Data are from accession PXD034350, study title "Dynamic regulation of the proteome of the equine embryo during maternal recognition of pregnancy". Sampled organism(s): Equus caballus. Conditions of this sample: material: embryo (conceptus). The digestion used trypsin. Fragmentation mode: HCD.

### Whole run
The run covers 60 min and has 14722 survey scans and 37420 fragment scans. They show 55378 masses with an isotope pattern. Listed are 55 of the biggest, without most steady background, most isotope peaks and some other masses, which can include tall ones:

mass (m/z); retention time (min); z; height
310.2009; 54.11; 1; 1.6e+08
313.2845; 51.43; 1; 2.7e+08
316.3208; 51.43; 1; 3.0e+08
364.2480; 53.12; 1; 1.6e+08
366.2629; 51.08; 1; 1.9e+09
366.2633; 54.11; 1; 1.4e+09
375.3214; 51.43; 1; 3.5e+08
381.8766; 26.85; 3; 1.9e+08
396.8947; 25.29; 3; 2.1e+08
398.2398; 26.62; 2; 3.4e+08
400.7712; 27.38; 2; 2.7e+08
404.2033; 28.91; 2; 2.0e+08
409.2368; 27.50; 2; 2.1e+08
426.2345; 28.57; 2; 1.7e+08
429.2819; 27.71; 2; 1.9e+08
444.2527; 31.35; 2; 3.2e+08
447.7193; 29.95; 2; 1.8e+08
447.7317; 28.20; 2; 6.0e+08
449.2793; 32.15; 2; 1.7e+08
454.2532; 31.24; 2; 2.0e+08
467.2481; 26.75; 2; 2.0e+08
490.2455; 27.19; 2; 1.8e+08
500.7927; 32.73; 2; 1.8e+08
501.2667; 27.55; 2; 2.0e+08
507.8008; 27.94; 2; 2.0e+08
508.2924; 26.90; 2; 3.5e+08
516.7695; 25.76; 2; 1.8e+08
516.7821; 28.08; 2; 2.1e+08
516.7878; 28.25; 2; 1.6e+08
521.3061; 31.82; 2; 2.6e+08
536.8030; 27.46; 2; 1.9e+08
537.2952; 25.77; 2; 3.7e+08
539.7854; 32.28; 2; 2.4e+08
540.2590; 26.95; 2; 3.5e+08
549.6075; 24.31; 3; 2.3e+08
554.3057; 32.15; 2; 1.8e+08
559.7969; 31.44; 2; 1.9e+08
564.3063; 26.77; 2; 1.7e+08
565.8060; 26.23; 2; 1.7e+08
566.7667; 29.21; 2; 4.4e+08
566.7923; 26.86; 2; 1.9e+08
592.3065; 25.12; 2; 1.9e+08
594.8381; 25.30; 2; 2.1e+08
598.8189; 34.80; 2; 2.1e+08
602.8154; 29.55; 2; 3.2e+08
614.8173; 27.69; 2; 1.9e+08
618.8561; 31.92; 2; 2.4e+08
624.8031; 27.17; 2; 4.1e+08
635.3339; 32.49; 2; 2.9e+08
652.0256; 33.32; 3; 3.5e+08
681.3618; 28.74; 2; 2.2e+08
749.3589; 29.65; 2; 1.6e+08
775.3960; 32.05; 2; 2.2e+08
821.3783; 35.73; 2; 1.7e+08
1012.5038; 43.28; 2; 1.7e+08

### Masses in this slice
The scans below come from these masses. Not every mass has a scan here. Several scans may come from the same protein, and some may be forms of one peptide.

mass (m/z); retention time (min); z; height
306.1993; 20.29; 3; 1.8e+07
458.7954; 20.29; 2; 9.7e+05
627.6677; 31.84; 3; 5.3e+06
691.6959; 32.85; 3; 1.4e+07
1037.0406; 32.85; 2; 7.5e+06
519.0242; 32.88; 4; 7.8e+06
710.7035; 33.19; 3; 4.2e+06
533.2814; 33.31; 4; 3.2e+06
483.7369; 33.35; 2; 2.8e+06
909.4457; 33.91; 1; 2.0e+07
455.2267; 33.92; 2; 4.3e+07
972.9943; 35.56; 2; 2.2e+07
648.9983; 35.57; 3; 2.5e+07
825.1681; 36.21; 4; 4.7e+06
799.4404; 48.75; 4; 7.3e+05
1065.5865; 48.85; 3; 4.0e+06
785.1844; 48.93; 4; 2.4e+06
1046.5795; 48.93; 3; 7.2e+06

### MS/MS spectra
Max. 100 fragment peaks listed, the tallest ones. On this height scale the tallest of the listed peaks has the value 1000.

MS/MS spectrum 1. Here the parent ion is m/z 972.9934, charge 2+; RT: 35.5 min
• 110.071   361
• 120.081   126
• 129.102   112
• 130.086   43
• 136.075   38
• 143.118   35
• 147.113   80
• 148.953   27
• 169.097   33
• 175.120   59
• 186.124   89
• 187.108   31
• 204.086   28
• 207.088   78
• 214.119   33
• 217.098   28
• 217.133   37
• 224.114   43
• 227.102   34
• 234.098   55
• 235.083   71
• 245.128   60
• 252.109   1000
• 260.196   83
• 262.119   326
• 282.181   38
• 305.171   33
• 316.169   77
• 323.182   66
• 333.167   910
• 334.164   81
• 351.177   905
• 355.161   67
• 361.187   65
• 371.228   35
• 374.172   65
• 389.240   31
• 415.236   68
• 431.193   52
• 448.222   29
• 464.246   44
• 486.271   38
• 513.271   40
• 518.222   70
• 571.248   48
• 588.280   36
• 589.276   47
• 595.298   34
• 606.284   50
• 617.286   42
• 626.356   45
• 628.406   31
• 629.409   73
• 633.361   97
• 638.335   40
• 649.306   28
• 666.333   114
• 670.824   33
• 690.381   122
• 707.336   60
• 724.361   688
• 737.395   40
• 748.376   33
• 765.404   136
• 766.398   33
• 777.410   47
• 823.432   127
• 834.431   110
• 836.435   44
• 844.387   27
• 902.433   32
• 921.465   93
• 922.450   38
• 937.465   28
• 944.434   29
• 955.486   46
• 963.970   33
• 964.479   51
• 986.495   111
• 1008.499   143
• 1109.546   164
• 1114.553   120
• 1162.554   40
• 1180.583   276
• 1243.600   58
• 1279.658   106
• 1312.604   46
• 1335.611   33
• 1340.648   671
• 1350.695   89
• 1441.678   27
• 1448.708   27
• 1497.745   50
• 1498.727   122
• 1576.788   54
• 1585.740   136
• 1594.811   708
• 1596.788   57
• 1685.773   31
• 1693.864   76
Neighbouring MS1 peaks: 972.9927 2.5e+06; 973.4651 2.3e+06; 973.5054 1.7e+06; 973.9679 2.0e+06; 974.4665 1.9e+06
Peptide matches:
  HNVPFAVATSSGSGPFELK (confidence 0.99)
Source protein: Pseudouridine-5'-phosphatase (PUDP, A0A3Q2IC83)
Fragment annotation: {"Imm-H": 110.071, "Imm-F": 120.081, "y1-H2O": 129.102, "y1-NH3": 130.086, "y1": 147.113, "int NV-CO": 186.124, "int NV": 214.119, "int PF-CO": 217.133, "a2": 224.114, "b2-H2O": 234.098, "b2-NH3": 235.083, "int PF": 245.128, "b2": 252.109, "y2": 260.196, "a3": 323.182, "b3-H2O": 333.167, "b3": 351.177, "y3-H2O": 371.228, "int PFE": 374.172, "y3": 389.240, "int VPFA": 415.236, "int GPFE": 431.193, "int PFAVA": 486.271, "b5": 595.298, "y5": 633.361, "b6-NH3": 649.306, "b6": 666.333, "y6": 690.381, "b7-NH3": 748.376, "b7": 765.404, "y7": 777.410, "y8": 834.431, "b8": 836.435, "y9": 921.465, "parent-NH3^2": 964.479, "y10": 1008.499, "y11": 1109.546, "y12": 1180.583, "y13": 1279.658, "y14": 1350.695, "y15": 1497.745, "y16-H2O": 1576.788, "y16": 1594.811, "b17": 1685.773, "y17": 1693.864}

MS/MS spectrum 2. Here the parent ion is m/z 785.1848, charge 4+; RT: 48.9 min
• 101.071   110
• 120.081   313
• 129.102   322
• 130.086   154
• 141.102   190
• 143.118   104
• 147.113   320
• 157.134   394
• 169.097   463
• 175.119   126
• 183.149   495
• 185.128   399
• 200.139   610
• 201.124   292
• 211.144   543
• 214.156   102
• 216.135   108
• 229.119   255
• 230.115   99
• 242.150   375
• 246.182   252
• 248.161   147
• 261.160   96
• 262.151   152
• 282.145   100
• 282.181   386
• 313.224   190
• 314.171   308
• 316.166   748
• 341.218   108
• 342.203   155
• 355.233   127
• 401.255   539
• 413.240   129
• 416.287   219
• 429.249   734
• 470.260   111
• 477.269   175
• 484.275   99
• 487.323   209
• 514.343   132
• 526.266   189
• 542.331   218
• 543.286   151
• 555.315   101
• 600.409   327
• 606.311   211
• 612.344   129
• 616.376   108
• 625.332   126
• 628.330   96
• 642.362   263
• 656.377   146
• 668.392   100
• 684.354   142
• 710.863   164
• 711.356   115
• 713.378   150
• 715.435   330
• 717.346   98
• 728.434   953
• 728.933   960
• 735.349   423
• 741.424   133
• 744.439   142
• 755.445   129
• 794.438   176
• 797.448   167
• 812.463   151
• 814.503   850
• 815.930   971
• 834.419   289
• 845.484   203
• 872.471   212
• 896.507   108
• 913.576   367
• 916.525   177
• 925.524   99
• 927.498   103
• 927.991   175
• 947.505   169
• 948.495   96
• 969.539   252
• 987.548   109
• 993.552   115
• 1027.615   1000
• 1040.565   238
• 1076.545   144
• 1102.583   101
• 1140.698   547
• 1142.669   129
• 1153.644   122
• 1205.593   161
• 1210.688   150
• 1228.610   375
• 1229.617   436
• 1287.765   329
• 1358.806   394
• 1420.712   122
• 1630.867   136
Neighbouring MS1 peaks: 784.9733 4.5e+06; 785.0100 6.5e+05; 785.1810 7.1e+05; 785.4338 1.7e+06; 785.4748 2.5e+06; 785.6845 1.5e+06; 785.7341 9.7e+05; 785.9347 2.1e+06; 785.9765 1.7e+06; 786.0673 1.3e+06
Peptide matches:
  ALEVAQTVIDILQLPISKEELVEETQTK (confidence 0.99)
Source protein: Pseudouridine-5'-phosphatase (PUDP, A0A3Q2IC83)
Fragment annotation: {"Imm-Q": 101.071, "y1-H2O": 129.102, "y1-NH3": 130.086, "y1": 147.113, "a2": 157.134, "b2": 185.128, "y2": 248.161, "b3": 314.171, "int LEV": 342.203, "int ILQ": 355.233, "b4": 413.240, "int DILQ": 470.260, "y4": 477.269, "b5": 484.275, "int PISKE": 555.315, "y5": 606.311, "b6": 612.344, "int PISKEE": 684.354, "y12^2": 710.863, "b7": 713.378, "y6-H2O": 717.346, "y6": 735.349, "b8-H2O": 794.438, "b8": 812.463, "y14^2": 815.930, "y7": 834.419, "y15^2": 872.471, "b9": 925.524, "y16-H2O^2": 927.498, "y16-NH3^2": 927.991, "y8": 947.505, "b10": 1040.565, "y9": 1076.545, "b11": 1153.644, "y10": 1205.593, "y12": 1420.712, "y14": 1630.867}
Probably mixed in: IPAFLNVVDIAGLVK (2+), giving b2 211.144, y2 246.182, b3 282.181, y4 416.287, b4 429.249, y5 487.323, b5 542.331, y6 600.409, b6 656.377, y7 715.435, b7 755.445, y8 814.503, y9 913.576, b9 969.539, y10 1027.615, y11 1140.698, b12 1210.688, y12 1287.765, y13 1358.806

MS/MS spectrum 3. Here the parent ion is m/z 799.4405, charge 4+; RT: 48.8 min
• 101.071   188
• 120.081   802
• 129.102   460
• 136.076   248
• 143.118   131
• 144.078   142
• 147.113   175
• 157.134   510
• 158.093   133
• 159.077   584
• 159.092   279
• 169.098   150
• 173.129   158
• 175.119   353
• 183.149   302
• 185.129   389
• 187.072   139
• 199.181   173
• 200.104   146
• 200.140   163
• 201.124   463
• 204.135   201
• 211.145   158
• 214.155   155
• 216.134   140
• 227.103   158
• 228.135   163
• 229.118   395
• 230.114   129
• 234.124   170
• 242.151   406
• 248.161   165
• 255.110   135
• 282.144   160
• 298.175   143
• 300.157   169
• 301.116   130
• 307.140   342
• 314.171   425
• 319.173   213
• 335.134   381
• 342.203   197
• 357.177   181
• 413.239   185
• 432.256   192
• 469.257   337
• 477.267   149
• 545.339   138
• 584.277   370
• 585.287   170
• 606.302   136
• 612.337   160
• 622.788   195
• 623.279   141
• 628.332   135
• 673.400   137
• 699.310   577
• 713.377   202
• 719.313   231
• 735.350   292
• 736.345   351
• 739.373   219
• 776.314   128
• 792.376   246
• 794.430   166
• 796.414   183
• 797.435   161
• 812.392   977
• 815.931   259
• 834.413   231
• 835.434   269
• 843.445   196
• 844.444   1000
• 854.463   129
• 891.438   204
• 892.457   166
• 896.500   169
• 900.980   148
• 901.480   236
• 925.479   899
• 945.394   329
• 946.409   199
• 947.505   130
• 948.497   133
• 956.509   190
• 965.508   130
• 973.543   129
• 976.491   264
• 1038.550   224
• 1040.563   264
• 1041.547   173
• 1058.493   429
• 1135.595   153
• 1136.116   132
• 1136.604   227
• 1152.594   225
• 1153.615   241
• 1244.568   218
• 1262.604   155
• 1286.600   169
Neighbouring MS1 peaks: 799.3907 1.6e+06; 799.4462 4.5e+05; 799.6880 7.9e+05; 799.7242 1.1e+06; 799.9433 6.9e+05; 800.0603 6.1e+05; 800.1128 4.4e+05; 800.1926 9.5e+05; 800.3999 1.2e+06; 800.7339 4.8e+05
Peptide matches:
  ALEVAQTVIDILQLPISKEE[Carbamidomethyl]LVEETQTK (confidence 0.35)
  ALEVAQTVIDILQLPISKE[Carbamidomethyl]ELVEETQTK (confidence 0.35)
  anything else (confidence 0.30)
Positional isomers that this scan does not fully resolve.
Source protein: Pseudouridine-5'-phosphatase (PUDP, A0A3Q2IC83), if the peptide is right
Fragment annotation (first sequence): {"Imm-Q": 101.071, "y1-H2O": 129.102, "y1": 147.113, "a2": 157.134, "b2": 185.129, "y2": 248.161, "int EVA-H2O": 282.144, "int PIS": 298.175, "int EVA": 300.157, "b3": 314.171, "int LEV": 342.203, "b4": 413.239, "y4": 477.267, "y5": 606.302, "b6": 612.337, "b7": 713.377, "y6": 735.350, "y12^2": 739.373, "b8-H2O": 794.430, "y7": 834.413, "y14-H2O^2": 835.434, "y14^2": 844.444, "y15-NH3^2": 892.457, "y15^2": 900.980, "y15^2 M+1": 901.480, "y8": 947.505, "y16-NH3^2": 956.509, "b10": 1040.563, "y19^2": 1135.595, "b11-NH3": 1136.604, "y10": 1262.604}

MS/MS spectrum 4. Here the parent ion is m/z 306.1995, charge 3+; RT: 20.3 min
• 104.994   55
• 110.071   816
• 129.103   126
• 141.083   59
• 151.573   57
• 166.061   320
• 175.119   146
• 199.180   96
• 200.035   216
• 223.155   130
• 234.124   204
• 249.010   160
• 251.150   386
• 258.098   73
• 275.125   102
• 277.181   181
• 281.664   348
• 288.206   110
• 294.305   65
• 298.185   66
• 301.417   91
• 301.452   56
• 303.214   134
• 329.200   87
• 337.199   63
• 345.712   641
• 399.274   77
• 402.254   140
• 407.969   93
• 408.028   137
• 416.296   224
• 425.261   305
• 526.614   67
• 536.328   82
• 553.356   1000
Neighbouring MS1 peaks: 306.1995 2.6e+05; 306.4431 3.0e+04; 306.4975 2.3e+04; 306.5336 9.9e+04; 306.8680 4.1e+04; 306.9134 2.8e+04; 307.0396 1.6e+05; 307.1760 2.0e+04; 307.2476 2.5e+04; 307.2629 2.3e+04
Peptide matches:
  LIHHLRK (confidence 0.99)
Source protein: Pseudouridine-5'-phosphatase (PUDP, A0A3Q2IC83)
Fragment annotation: {"Imm-H": 110.071, "y1-H2O": 129.103, "a2": 199.180, "b4^2": 251.150, "int HH": 275.125, "y4^2": 277.181, "y2": 303.214, "y5-NH3^2": 337.199, "y5^2": 345.712, "y3-NH3": 399.274, "y6^2": 402.254, "y3": 416.296, "y4-NH3": 536.328, "y4": 553.356}

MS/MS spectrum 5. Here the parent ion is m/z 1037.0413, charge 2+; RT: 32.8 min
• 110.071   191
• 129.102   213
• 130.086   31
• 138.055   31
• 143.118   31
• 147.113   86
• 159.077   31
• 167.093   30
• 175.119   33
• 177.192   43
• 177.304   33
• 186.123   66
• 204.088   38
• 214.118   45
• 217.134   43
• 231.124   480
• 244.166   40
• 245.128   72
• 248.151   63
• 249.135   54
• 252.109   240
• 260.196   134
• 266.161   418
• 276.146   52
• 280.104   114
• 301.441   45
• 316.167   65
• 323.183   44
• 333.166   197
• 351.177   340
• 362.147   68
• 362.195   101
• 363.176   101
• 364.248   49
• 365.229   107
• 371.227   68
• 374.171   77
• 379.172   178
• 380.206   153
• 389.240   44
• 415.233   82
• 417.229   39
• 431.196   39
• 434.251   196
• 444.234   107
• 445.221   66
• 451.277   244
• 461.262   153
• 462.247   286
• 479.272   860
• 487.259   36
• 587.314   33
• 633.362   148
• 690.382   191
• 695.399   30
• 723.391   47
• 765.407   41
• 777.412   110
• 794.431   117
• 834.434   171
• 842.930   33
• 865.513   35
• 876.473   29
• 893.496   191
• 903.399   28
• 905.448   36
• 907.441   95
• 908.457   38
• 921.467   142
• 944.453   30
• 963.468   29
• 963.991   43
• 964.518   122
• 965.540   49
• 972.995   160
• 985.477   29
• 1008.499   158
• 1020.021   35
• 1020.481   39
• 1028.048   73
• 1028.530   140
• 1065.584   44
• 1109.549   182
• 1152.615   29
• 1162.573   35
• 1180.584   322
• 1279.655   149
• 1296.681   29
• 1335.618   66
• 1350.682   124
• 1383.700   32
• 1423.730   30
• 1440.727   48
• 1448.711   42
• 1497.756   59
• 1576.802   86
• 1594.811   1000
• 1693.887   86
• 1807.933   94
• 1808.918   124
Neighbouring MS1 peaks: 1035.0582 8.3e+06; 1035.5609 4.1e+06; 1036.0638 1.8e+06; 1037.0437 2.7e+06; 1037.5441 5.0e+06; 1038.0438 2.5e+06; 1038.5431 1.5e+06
Relative to scan 1, the neutral mass is about 128.10 Da heavier. Recurring here: scan 1's y10, y11, y12, y13, y14, y15, y16 and y17. Shifted by that mass: scan 1's b2 to 380.206 (b3 here), b3 to 479.272 (b4 here), b5 to 723.391 (b6 here), b6 to 794.431 (b7 here), b7 to 893.496 (b8 here).
Peptide matches:
  KHNVPFAVATSSGSGPFELK (confidence 0.99)
Source protein: Pseudouridine-5'-phosphatase (PUDP, A0A3Q2IC83)
Fragment annotation: {"Imm-H": 110.071, "y1-H2O": 129.102, "y1-NH3": 130.086, "y1": 147.113, "int NV-CO": 186.123, "int NV": 214.118, "int PF-CO": 217.134, "int PF": 245.128, "b2-H2O": 248.151, "b2-NH3": 249.135, "int HN": 252.109, "y2": 260.196, "b2": 266.161, "int PFA": 316.167, "int HNV": 351.177, "b3-H2O": 362.195, "b3-NH3": 363.176, "y3-H2O": 371.227, "int PFE": 374.171, "b3": 380.206, "y3": 389.240, "int VPFA": 415.233, "int GPFE": 431.196, "a4": 451.277, "b4-H2O": 461.262, "b4-NH3": 462.247, "b4": 479.272, "int PFEL": 487.259, "y5": 633.362, "y6": 690.382, "a6": 695.399, "b6": 723.391, "y7": 777.412, "b7": 794.431, "y8": 834.434, "b17^2": 842.930, "b8-NH3": 876.473, "b8": 893.496, "b18^2": 907.441, "y9": 921.467, "b19^2": 963.991, "y19^2": 972.995, "y10": 1008.499, "parent-H2O^2": 1028.048, "parent-NH3^2": 1028.530, "b10": 1065.584, "y11": 1109.549, "b11": 1152.615, "y12-H2O": 1162.573, "y12": 1180.584, "y13": 1279.655, "b13": 1296.681, "y14": 1350.682, "b14": 1383.700, "b15": 1440.727, "y15": 1497.756, "y16-H2O": 1576.802, "y16": 1594.811, "y17": 1693.887, "y18": 1807.933}

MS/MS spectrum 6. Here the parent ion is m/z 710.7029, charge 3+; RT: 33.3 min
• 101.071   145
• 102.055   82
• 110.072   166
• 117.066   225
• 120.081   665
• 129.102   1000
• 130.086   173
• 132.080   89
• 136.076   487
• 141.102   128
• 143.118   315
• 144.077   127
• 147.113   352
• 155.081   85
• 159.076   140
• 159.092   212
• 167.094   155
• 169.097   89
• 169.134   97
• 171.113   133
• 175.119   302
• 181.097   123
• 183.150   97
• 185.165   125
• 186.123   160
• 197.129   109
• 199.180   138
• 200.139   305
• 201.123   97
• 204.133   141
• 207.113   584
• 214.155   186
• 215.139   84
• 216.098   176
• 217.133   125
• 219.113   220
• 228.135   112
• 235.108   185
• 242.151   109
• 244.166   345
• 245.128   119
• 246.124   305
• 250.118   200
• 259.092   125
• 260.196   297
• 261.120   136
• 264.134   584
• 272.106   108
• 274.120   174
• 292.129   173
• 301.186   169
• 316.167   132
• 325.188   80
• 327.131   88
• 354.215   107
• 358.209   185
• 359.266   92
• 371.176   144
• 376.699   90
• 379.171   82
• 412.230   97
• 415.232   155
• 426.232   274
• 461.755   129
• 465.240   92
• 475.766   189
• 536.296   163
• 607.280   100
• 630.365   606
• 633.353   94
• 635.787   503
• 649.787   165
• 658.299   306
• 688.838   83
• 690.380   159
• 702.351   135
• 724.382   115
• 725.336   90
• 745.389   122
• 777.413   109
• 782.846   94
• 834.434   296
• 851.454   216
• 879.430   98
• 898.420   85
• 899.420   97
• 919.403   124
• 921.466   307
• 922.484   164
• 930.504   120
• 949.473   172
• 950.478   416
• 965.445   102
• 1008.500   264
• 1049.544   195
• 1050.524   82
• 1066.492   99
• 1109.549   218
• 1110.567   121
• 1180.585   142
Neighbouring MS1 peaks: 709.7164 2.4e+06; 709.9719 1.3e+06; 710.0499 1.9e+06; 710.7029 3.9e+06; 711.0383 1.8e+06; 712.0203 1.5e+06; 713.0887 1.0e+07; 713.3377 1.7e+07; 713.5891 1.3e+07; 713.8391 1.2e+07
Peptide matches:
  [Carbamidomethyl]-KHNVPFAVATSSGSGPFELK (confidence 0.30)
  K[Carbamidomethyl]HNVPFAVATSSGSGPFELK (confidence 0.20)
  KH[Carbamidomethyl]NVPFAVATSSGSGPFELK (confidence 0.20)
  anything else (confidence 0.30)
Positional isomers that this scan does not fully resolve.
Source protein: Pseudouridine-5'-phosphatase (PUDP, A0A3Q2IC83), if the peptide is right
Fragment annotation (first sequence): {"Imm-E": 102.055, "Imm-H": 110.072, "Imm-F": 120.081, "y1-H2O": 129.102, "y1-NH3": 130.086, "y1": 147.113, "b1": 186.123, "b3^2": 219.113, "int AVA": 242.151, "y2": 260.196, "int PFA": 316.167, "int VPFA": 415.232, "b7^2": 426.232, "b8^2": 475.766, "b4": 536.296, "b5": 633.353, "y6": 690.380, "y7": 777.413, "y8": 834.434, "b7": 851.454, "y9": 921.466, "y10": 1008.500, "y11": 1109.549, "y12": 1180.585}

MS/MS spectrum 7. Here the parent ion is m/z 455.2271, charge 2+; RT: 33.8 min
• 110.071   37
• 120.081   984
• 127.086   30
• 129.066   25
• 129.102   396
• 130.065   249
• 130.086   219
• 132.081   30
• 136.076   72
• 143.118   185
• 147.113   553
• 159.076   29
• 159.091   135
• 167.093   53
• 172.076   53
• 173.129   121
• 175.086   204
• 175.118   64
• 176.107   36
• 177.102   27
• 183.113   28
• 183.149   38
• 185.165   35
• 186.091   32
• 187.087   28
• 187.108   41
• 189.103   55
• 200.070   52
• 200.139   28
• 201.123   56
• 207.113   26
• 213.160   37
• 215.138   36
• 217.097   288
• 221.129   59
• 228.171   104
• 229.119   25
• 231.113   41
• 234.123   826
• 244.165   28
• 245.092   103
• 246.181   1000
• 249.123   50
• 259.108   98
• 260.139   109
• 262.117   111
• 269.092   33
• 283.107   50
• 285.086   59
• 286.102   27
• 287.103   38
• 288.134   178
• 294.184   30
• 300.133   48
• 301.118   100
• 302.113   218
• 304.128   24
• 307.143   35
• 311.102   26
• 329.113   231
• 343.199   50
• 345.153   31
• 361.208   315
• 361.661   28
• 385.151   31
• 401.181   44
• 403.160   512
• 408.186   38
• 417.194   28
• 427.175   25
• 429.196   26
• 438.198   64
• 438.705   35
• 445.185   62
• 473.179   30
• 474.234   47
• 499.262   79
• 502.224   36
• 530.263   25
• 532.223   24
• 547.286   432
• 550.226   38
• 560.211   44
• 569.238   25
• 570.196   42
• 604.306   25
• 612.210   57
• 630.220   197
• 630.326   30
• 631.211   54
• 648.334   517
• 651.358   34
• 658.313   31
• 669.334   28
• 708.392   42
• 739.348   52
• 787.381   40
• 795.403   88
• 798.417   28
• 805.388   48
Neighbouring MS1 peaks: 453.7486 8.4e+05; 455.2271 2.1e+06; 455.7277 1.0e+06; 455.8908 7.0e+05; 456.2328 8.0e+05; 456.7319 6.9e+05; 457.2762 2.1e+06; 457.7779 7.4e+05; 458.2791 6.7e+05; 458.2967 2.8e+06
Peptide matches:
  NFTWDVK (confidence 0.99)
Source protein: Pseudouridine-5'-phosphatase (PUDP, A0A3Q2IC83)
Fragment annotation: {"Imm-F": 120.081, "y1-H2O": 129.102, "y1-NH3": 130.086, "y1": 147.113, "Imm-W": 159.091, "int FT-CO": 221.129, "y2-H2O": 228.171, "int FT-H2O": 231.113, "a2": 234.123, "b2-NH3": 245.092, "y2": 246.181, "int FT": 249.123, "int TW-CO": 260.139, "b2": 262.117, "int TW": 288.134, "int WD": 302.113, "y3-H2O": 343.199, "b3-H2O": 345.153, "y3": 361.208, "int TWD-H2O": 385.151, "int WDV": 401.181, "int TWD": 403.160, "y4-NH3": 530.263, "b4-NH3": 532.223, "y4": 547.286, "int FTWD": 550.226, "y5-H2O": 630.326, "y5": 648.334, "y6": 795.403}

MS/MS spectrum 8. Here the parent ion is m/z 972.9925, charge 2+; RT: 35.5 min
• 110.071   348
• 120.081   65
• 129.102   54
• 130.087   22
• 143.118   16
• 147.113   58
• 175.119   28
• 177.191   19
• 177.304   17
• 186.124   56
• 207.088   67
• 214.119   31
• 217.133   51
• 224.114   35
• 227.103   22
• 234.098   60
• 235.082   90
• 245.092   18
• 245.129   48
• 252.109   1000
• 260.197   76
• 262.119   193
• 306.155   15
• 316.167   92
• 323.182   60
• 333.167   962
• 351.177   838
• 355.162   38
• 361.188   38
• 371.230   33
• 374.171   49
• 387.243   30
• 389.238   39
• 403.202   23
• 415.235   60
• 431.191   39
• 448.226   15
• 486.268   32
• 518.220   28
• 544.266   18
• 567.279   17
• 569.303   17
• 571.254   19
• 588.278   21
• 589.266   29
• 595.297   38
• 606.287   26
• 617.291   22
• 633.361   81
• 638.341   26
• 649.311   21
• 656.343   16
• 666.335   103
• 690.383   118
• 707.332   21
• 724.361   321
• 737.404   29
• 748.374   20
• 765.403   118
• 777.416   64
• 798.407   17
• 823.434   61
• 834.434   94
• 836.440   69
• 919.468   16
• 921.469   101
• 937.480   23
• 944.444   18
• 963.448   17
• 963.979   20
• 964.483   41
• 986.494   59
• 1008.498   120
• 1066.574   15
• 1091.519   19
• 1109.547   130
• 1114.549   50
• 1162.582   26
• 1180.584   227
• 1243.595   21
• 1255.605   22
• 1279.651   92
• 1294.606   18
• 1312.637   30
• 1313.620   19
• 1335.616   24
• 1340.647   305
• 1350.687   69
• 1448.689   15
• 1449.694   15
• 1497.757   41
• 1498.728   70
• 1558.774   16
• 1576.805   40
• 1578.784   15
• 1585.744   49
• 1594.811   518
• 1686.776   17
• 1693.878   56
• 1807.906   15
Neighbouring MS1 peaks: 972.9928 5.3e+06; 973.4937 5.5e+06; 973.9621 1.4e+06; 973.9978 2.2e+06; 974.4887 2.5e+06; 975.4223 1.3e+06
Same precursor as scan 1 and at about the same time. Recurring here: scan 1's y10, y11, y12, y13, y14, y15, y16 and y17.
Peptide matches:
  HNVPFAVATSSGSGPFELK (confidence 0.99)
Source protein: Pseudouridine-5'-phosphatase (PUDP, A0A3Q2IC83)
Fragment annotation: {"Imm-H": 110.071, "Imm-F": 120.081, "y1-H2O": 129.102, "y1-NH3": 130.087, "y1": 147.113, "int NV-CO": 186.124, "int NV": 214.119, "int PF-CO": 217.133, "a2": 224.114, "b2-H2O": 234.098, "b2-NH3": 235.082, "int PF": 245.129, "b2": 252.109, "y2": 260.197, "int PFA": 316.167, "a3": 323.182, "b3-H2O": 333.167, "b3": 351.177, "y3-H2O": 371.230, "int PFE": 374.171, "y3": 389.238, "int VPFA": 415.235, "int GPFE": 431.191, "b4": 448.226, "int PFAVA": 486.268, "b5": 595.297, "y5": 633.361, "a6": 638.341, "b6-NH3": 649.311, "b6": 666.335, "y6": 690.383, "a7": 737.404, "b7-NH3": 748.374, "b7": 765.403, "y7": 777.416, "y8": 834.434, "b8": 836.440, "y9": 921.469, "b9": 937.480, "parent-H2O^2": 963.979, "parent-NH3^2": 964.483, "y10": 1008.498, "y11": 1109.547, "y12-H2O": 1162.582, "y12": 1180.584, "b13": 1255.605, "y13": 1279.651, "b14-H2O": 1294.606, "b14": 1312.637, "y14": 1350.687, "y15": 1497.757, "y16-H2O": 1576.805, "y16": 1594.811, "y17": 1693.878, "y18": 1807.906}

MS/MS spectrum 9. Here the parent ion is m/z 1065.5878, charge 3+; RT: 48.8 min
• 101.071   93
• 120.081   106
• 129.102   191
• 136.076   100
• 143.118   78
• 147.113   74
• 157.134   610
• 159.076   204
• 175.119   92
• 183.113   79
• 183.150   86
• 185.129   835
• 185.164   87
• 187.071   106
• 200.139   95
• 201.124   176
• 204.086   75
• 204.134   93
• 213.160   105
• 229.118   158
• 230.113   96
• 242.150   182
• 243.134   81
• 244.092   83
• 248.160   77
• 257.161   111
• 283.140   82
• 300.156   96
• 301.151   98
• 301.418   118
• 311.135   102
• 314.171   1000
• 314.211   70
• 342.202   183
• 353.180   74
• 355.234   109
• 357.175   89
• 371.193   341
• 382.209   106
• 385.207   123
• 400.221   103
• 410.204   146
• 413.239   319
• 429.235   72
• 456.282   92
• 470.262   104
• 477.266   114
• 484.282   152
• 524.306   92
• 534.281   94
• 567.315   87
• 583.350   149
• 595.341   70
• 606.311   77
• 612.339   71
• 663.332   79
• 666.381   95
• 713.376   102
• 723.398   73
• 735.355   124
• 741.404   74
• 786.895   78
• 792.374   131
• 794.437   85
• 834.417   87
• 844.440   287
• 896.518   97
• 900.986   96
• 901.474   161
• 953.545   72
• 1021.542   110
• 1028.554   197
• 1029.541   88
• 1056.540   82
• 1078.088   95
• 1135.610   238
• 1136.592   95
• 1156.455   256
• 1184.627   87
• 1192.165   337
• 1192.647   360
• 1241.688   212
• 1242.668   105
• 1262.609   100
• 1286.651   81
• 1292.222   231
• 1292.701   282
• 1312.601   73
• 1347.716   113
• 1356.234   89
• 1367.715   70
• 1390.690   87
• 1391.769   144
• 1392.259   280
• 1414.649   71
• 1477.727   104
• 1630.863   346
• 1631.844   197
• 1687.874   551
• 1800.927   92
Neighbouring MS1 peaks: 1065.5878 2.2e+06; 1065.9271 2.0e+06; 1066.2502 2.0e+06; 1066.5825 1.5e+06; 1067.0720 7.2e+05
Peptide matches:
  ALEVAQTVIDILQLPISKEE[Carbamidomethyl]LVEETQTK (confidence 0.35)
  ALEVAQTVIDILQLPISKE[Carbamidomethyl]ELVEETQTK (confidence 0.35)
  anything else (confidence 0.30)
Positional isomers that this scan does not fully resolve.
Source protein: Pseudouridine-5'-phosphatase (PUDP, A0A3Q2IC83), if the peptide is right
Fragment annotation (first sequence): {"Imm-Q": 101.071, "y1-H2O": 129.102, "y1": 147.113, "a2": 157.134, "int TV-H2O": 183.113, "b2": 185.129, "int VI-CO": 185.164, "int TV": 201.124, "int VI": 213.160, "int EV": 229.118, "int QT": 230.113, "int LQ": 242.150, "int LE": 243.134, "y2": 248.160, "int AQT-H2O": 283.140, "int E[Carbamidomethyl]L": 300.156, "int AQT": 301.151, "b3": 314.171, "int LEV": 342.202, "int ILQ": 355.234, "int VAQT": 400.221, "b4": 413.239, "int TVID": 429.235, "a5": 456.282, "int DILQ": 470.262, "y4": 477.266, "b5": 484.282, "y5": 606.311, "b6": 612.339, "b7": 713.376, "y6": 735.355, "y13-H2O^2": 786.895, "b8-H2O": 794.437, "y7": 834.417, "y14^2": 844.440, "y15^2": 900.986, "y17^2": 1021.542, "y18^2": 1078.088, "y19^2": 1135.610, "y20^2": 1192.165, "y21^2": 1241.688, "y10": 1262.609, "y22^2": 1292.222, "y23-NH3^2": 1347.716, "y23^2": 1356.234, "y11": 1390.690, "y24^2": 1391.769, "y12": 1477.727, "y14": 1687.874, "y15": 1800.927}

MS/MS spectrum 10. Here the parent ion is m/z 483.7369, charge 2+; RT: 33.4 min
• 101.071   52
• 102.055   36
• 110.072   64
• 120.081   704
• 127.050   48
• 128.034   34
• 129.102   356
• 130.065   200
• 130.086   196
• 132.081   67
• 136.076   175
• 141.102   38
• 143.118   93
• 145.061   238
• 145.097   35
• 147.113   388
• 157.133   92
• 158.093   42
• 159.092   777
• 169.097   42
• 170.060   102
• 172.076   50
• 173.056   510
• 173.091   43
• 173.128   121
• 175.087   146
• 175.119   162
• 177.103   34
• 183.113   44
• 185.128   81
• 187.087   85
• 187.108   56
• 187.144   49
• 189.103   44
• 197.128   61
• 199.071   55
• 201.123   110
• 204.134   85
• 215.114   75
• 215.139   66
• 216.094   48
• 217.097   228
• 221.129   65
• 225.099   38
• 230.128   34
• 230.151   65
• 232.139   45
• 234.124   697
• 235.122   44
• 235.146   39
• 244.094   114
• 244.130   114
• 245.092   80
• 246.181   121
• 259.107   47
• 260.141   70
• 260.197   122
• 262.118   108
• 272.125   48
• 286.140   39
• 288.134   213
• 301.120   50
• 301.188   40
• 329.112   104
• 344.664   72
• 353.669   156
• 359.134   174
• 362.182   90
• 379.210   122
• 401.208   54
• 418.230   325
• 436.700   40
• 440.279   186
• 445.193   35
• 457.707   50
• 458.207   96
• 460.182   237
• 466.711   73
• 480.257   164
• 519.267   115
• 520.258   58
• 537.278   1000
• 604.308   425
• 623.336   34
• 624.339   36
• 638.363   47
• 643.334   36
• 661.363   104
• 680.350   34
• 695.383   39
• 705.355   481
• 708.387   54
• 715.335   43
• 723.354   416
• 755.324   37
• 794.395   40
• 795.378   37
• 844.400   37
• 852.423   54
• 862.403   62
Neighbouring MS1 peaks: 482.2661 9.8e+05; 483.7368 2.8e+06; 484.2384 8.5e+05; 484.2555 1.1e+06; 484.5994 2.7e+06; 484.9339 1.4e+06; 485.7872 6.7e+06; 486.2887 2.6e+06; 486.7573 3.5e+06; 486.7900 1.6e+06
Against scan 7, this peptide measures about 57.02 Da heavier. Recurring here: scan 7's b2, y1 and y2. Moved by the same mass: that scan's y3 to 418.230, y4 to 604.308, y5 to 705.355, y6 to 852.423.
Peptide matches:
  NFTWD[Carbamidomethyl]VK (confidence 0.90)
Source protein: Pseudouridine-5'-phosphatase (PUDP, A0A3Q2IC83)
Fragment annotation: {"Imm-F": 120.081, "y1-H2O": 129.102, "y1-NH3": 130.086, "y1": 147.113, "Imm-W": 159.092, "a2": 234.124, "b2-NH3": 245.092, "y2": 246.181, "b2": 262.118, "y3": 418.230, "int TWD[Carbamidomethyl]": 460.182, "y4": 604.308, "y5": 705.355, "y6": 852.423}

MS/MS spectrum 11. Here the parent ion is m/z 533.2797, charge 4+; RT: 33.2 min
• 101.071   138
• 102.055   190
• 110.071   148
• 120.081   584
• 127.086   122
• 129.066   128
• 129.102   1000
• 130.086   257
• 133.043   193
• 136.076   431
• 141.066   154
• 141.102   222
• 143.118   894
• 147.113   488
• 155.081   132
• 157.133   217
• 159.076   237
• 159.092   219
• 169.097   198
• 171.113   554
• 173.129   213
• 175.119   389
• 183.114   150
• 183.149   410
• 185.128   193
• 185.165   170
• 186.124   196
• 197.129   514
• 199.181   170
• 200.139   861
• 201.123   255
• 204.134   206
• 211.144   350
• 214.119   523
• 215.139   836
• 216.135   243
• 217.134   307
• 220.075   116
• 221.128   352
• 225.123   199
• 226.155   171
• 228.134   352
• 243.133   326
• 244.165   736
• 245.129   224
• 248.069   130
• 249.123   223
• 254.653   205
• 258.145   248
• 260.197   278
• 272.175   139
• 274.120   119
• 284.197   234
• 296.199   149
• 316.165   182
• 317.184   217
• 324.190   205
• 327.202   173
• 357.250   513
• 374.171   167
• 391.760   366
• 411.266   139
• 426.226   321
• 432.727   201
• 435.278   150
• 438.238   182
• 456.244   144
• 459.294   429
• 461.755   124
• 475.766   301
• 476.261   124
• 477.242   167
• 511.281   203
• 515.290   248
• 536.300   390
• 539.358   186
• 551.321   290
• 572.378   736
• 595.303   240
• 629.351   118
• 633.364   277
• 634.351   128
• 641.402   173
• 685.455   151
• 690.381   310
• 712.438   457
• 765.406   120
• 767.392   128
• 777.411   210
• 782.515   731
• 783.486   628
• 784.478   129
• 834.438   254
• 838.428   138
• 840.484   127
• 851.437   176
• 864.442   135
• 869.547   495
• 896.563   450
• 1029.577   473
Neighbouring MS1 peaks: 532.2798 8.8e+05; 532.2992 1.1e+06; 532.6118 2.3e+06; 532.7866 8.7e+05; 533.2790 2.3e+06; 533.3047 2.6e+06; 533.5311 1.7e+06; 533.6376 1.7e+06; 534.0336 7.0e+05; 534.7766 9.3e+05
Against scan 5, this peptide measures about 57.02 Da heavier. Recurring here: scan 5's y1, y2, y5, y6, y7 and y8. Moved by the same mass: that scan's b4 to 536.300, b7 to 851.437.
Peptide matches:
  [Carbamidomethyl]-KHNVPFAVATSSGSGPFELK (confidence 0.55)
  K[Carbamidomethyl]HNVPFAVATSSGSGPFELK (confidence 0.10)
  KH[Carbamidomethyl]NVPFAVATSSGSGPFELK (confidence 0.10)
  anything else (confidence 0.25)
Positional isomers that this scan does not fully resolve.
Source protein: Pseudouridine-5'-phosphatase (PUDP, A0A3Q2IC83), if the peptide is right
Fragment annotation (first sequence): {"Imm-E": 102.055, "Imm-H": 110.071, "Imm-F": 120.081, "y1-H2O": 129.102, "y1-NH3": 130.086, "y1": 147.113, "b1": 186.124, "y2": 260.197, "y5^2": 317.184, "b7^2": 426.226, "b8^2": 475.766, "b9^2": 511.281, "b4": 536.300, "y5": 633.364, "y6": 690.381, "y7": 777.411, "y8": 834.438, "y17-H2O^2": 838.428, "b7": 851.437}

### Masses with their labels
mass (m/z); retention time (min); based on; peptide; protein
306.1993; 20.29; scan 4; LIHHLRK; PUDP
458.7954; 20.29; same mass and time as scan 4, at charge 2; LIHHLRK; PUDP
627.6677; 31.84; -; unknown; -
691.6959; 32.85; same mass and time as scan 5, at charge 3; KHNVPFAVATSSGSGPFELK; PUDP
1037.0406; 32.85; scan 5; KHNVPFAVATSSGSGPFELK; PUDP
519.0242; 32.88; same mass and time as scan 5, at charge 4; KHNVPFAVATSSGSGPFELK; PUDP
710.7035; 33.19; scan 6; [Carbamidomethyl]-KHNVPFAVATSSGSGPFELK (only a guess); PUDP, if the peptide is right
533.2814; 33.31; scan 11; [Carbamidomethyl]-KHNVPFAVATSSGSGPFELK (uncertain); PUDP, if the peptide is right
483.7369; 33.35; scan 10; NFTWD[Carbamidomethyl]VK; PUDP
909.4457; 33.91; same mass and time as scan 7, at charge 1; NFTWDVK; PUDP
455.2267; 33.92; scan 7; NFTWDVK; PUDP
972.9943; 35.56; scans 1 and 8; HNVPFAVATSSGSGPFELK; PUDP
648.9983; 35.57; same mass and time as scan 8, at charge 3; HNVPFAVATSSGSGPFELK; PUDP
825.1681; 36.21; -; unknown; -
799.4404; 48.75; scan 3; ALEVAQTVIDILQLPISKEE[Carbamidomethyl]LVEETQTK (only a guess); PUDP, if the peptide is right
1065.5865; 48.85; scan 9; ALEVAQTVIDILQLPISKEE[Carbamidomethyl]LVEETQTK (only a guess); PUDP, if the peptide is right
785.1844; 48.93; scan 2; ALEVAQTVIDILQLPISKEELVEETQTK; PUDP
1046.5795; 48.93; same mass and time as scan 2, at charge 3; ALEVAQTVIDILQLPISKEELVEETQTK; PUDP

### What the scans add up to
- Scans 1, 2, 4, 5, 7, 8 and 10: 5 peptides of Pseudouridine-5'-phosphatase (PUDP, A0A3Q2IC83). These scans cover residues 43-49, 57-84 and 101-126 of its 231 residues. Scans 3, 6, 9 and 11 may belong here too.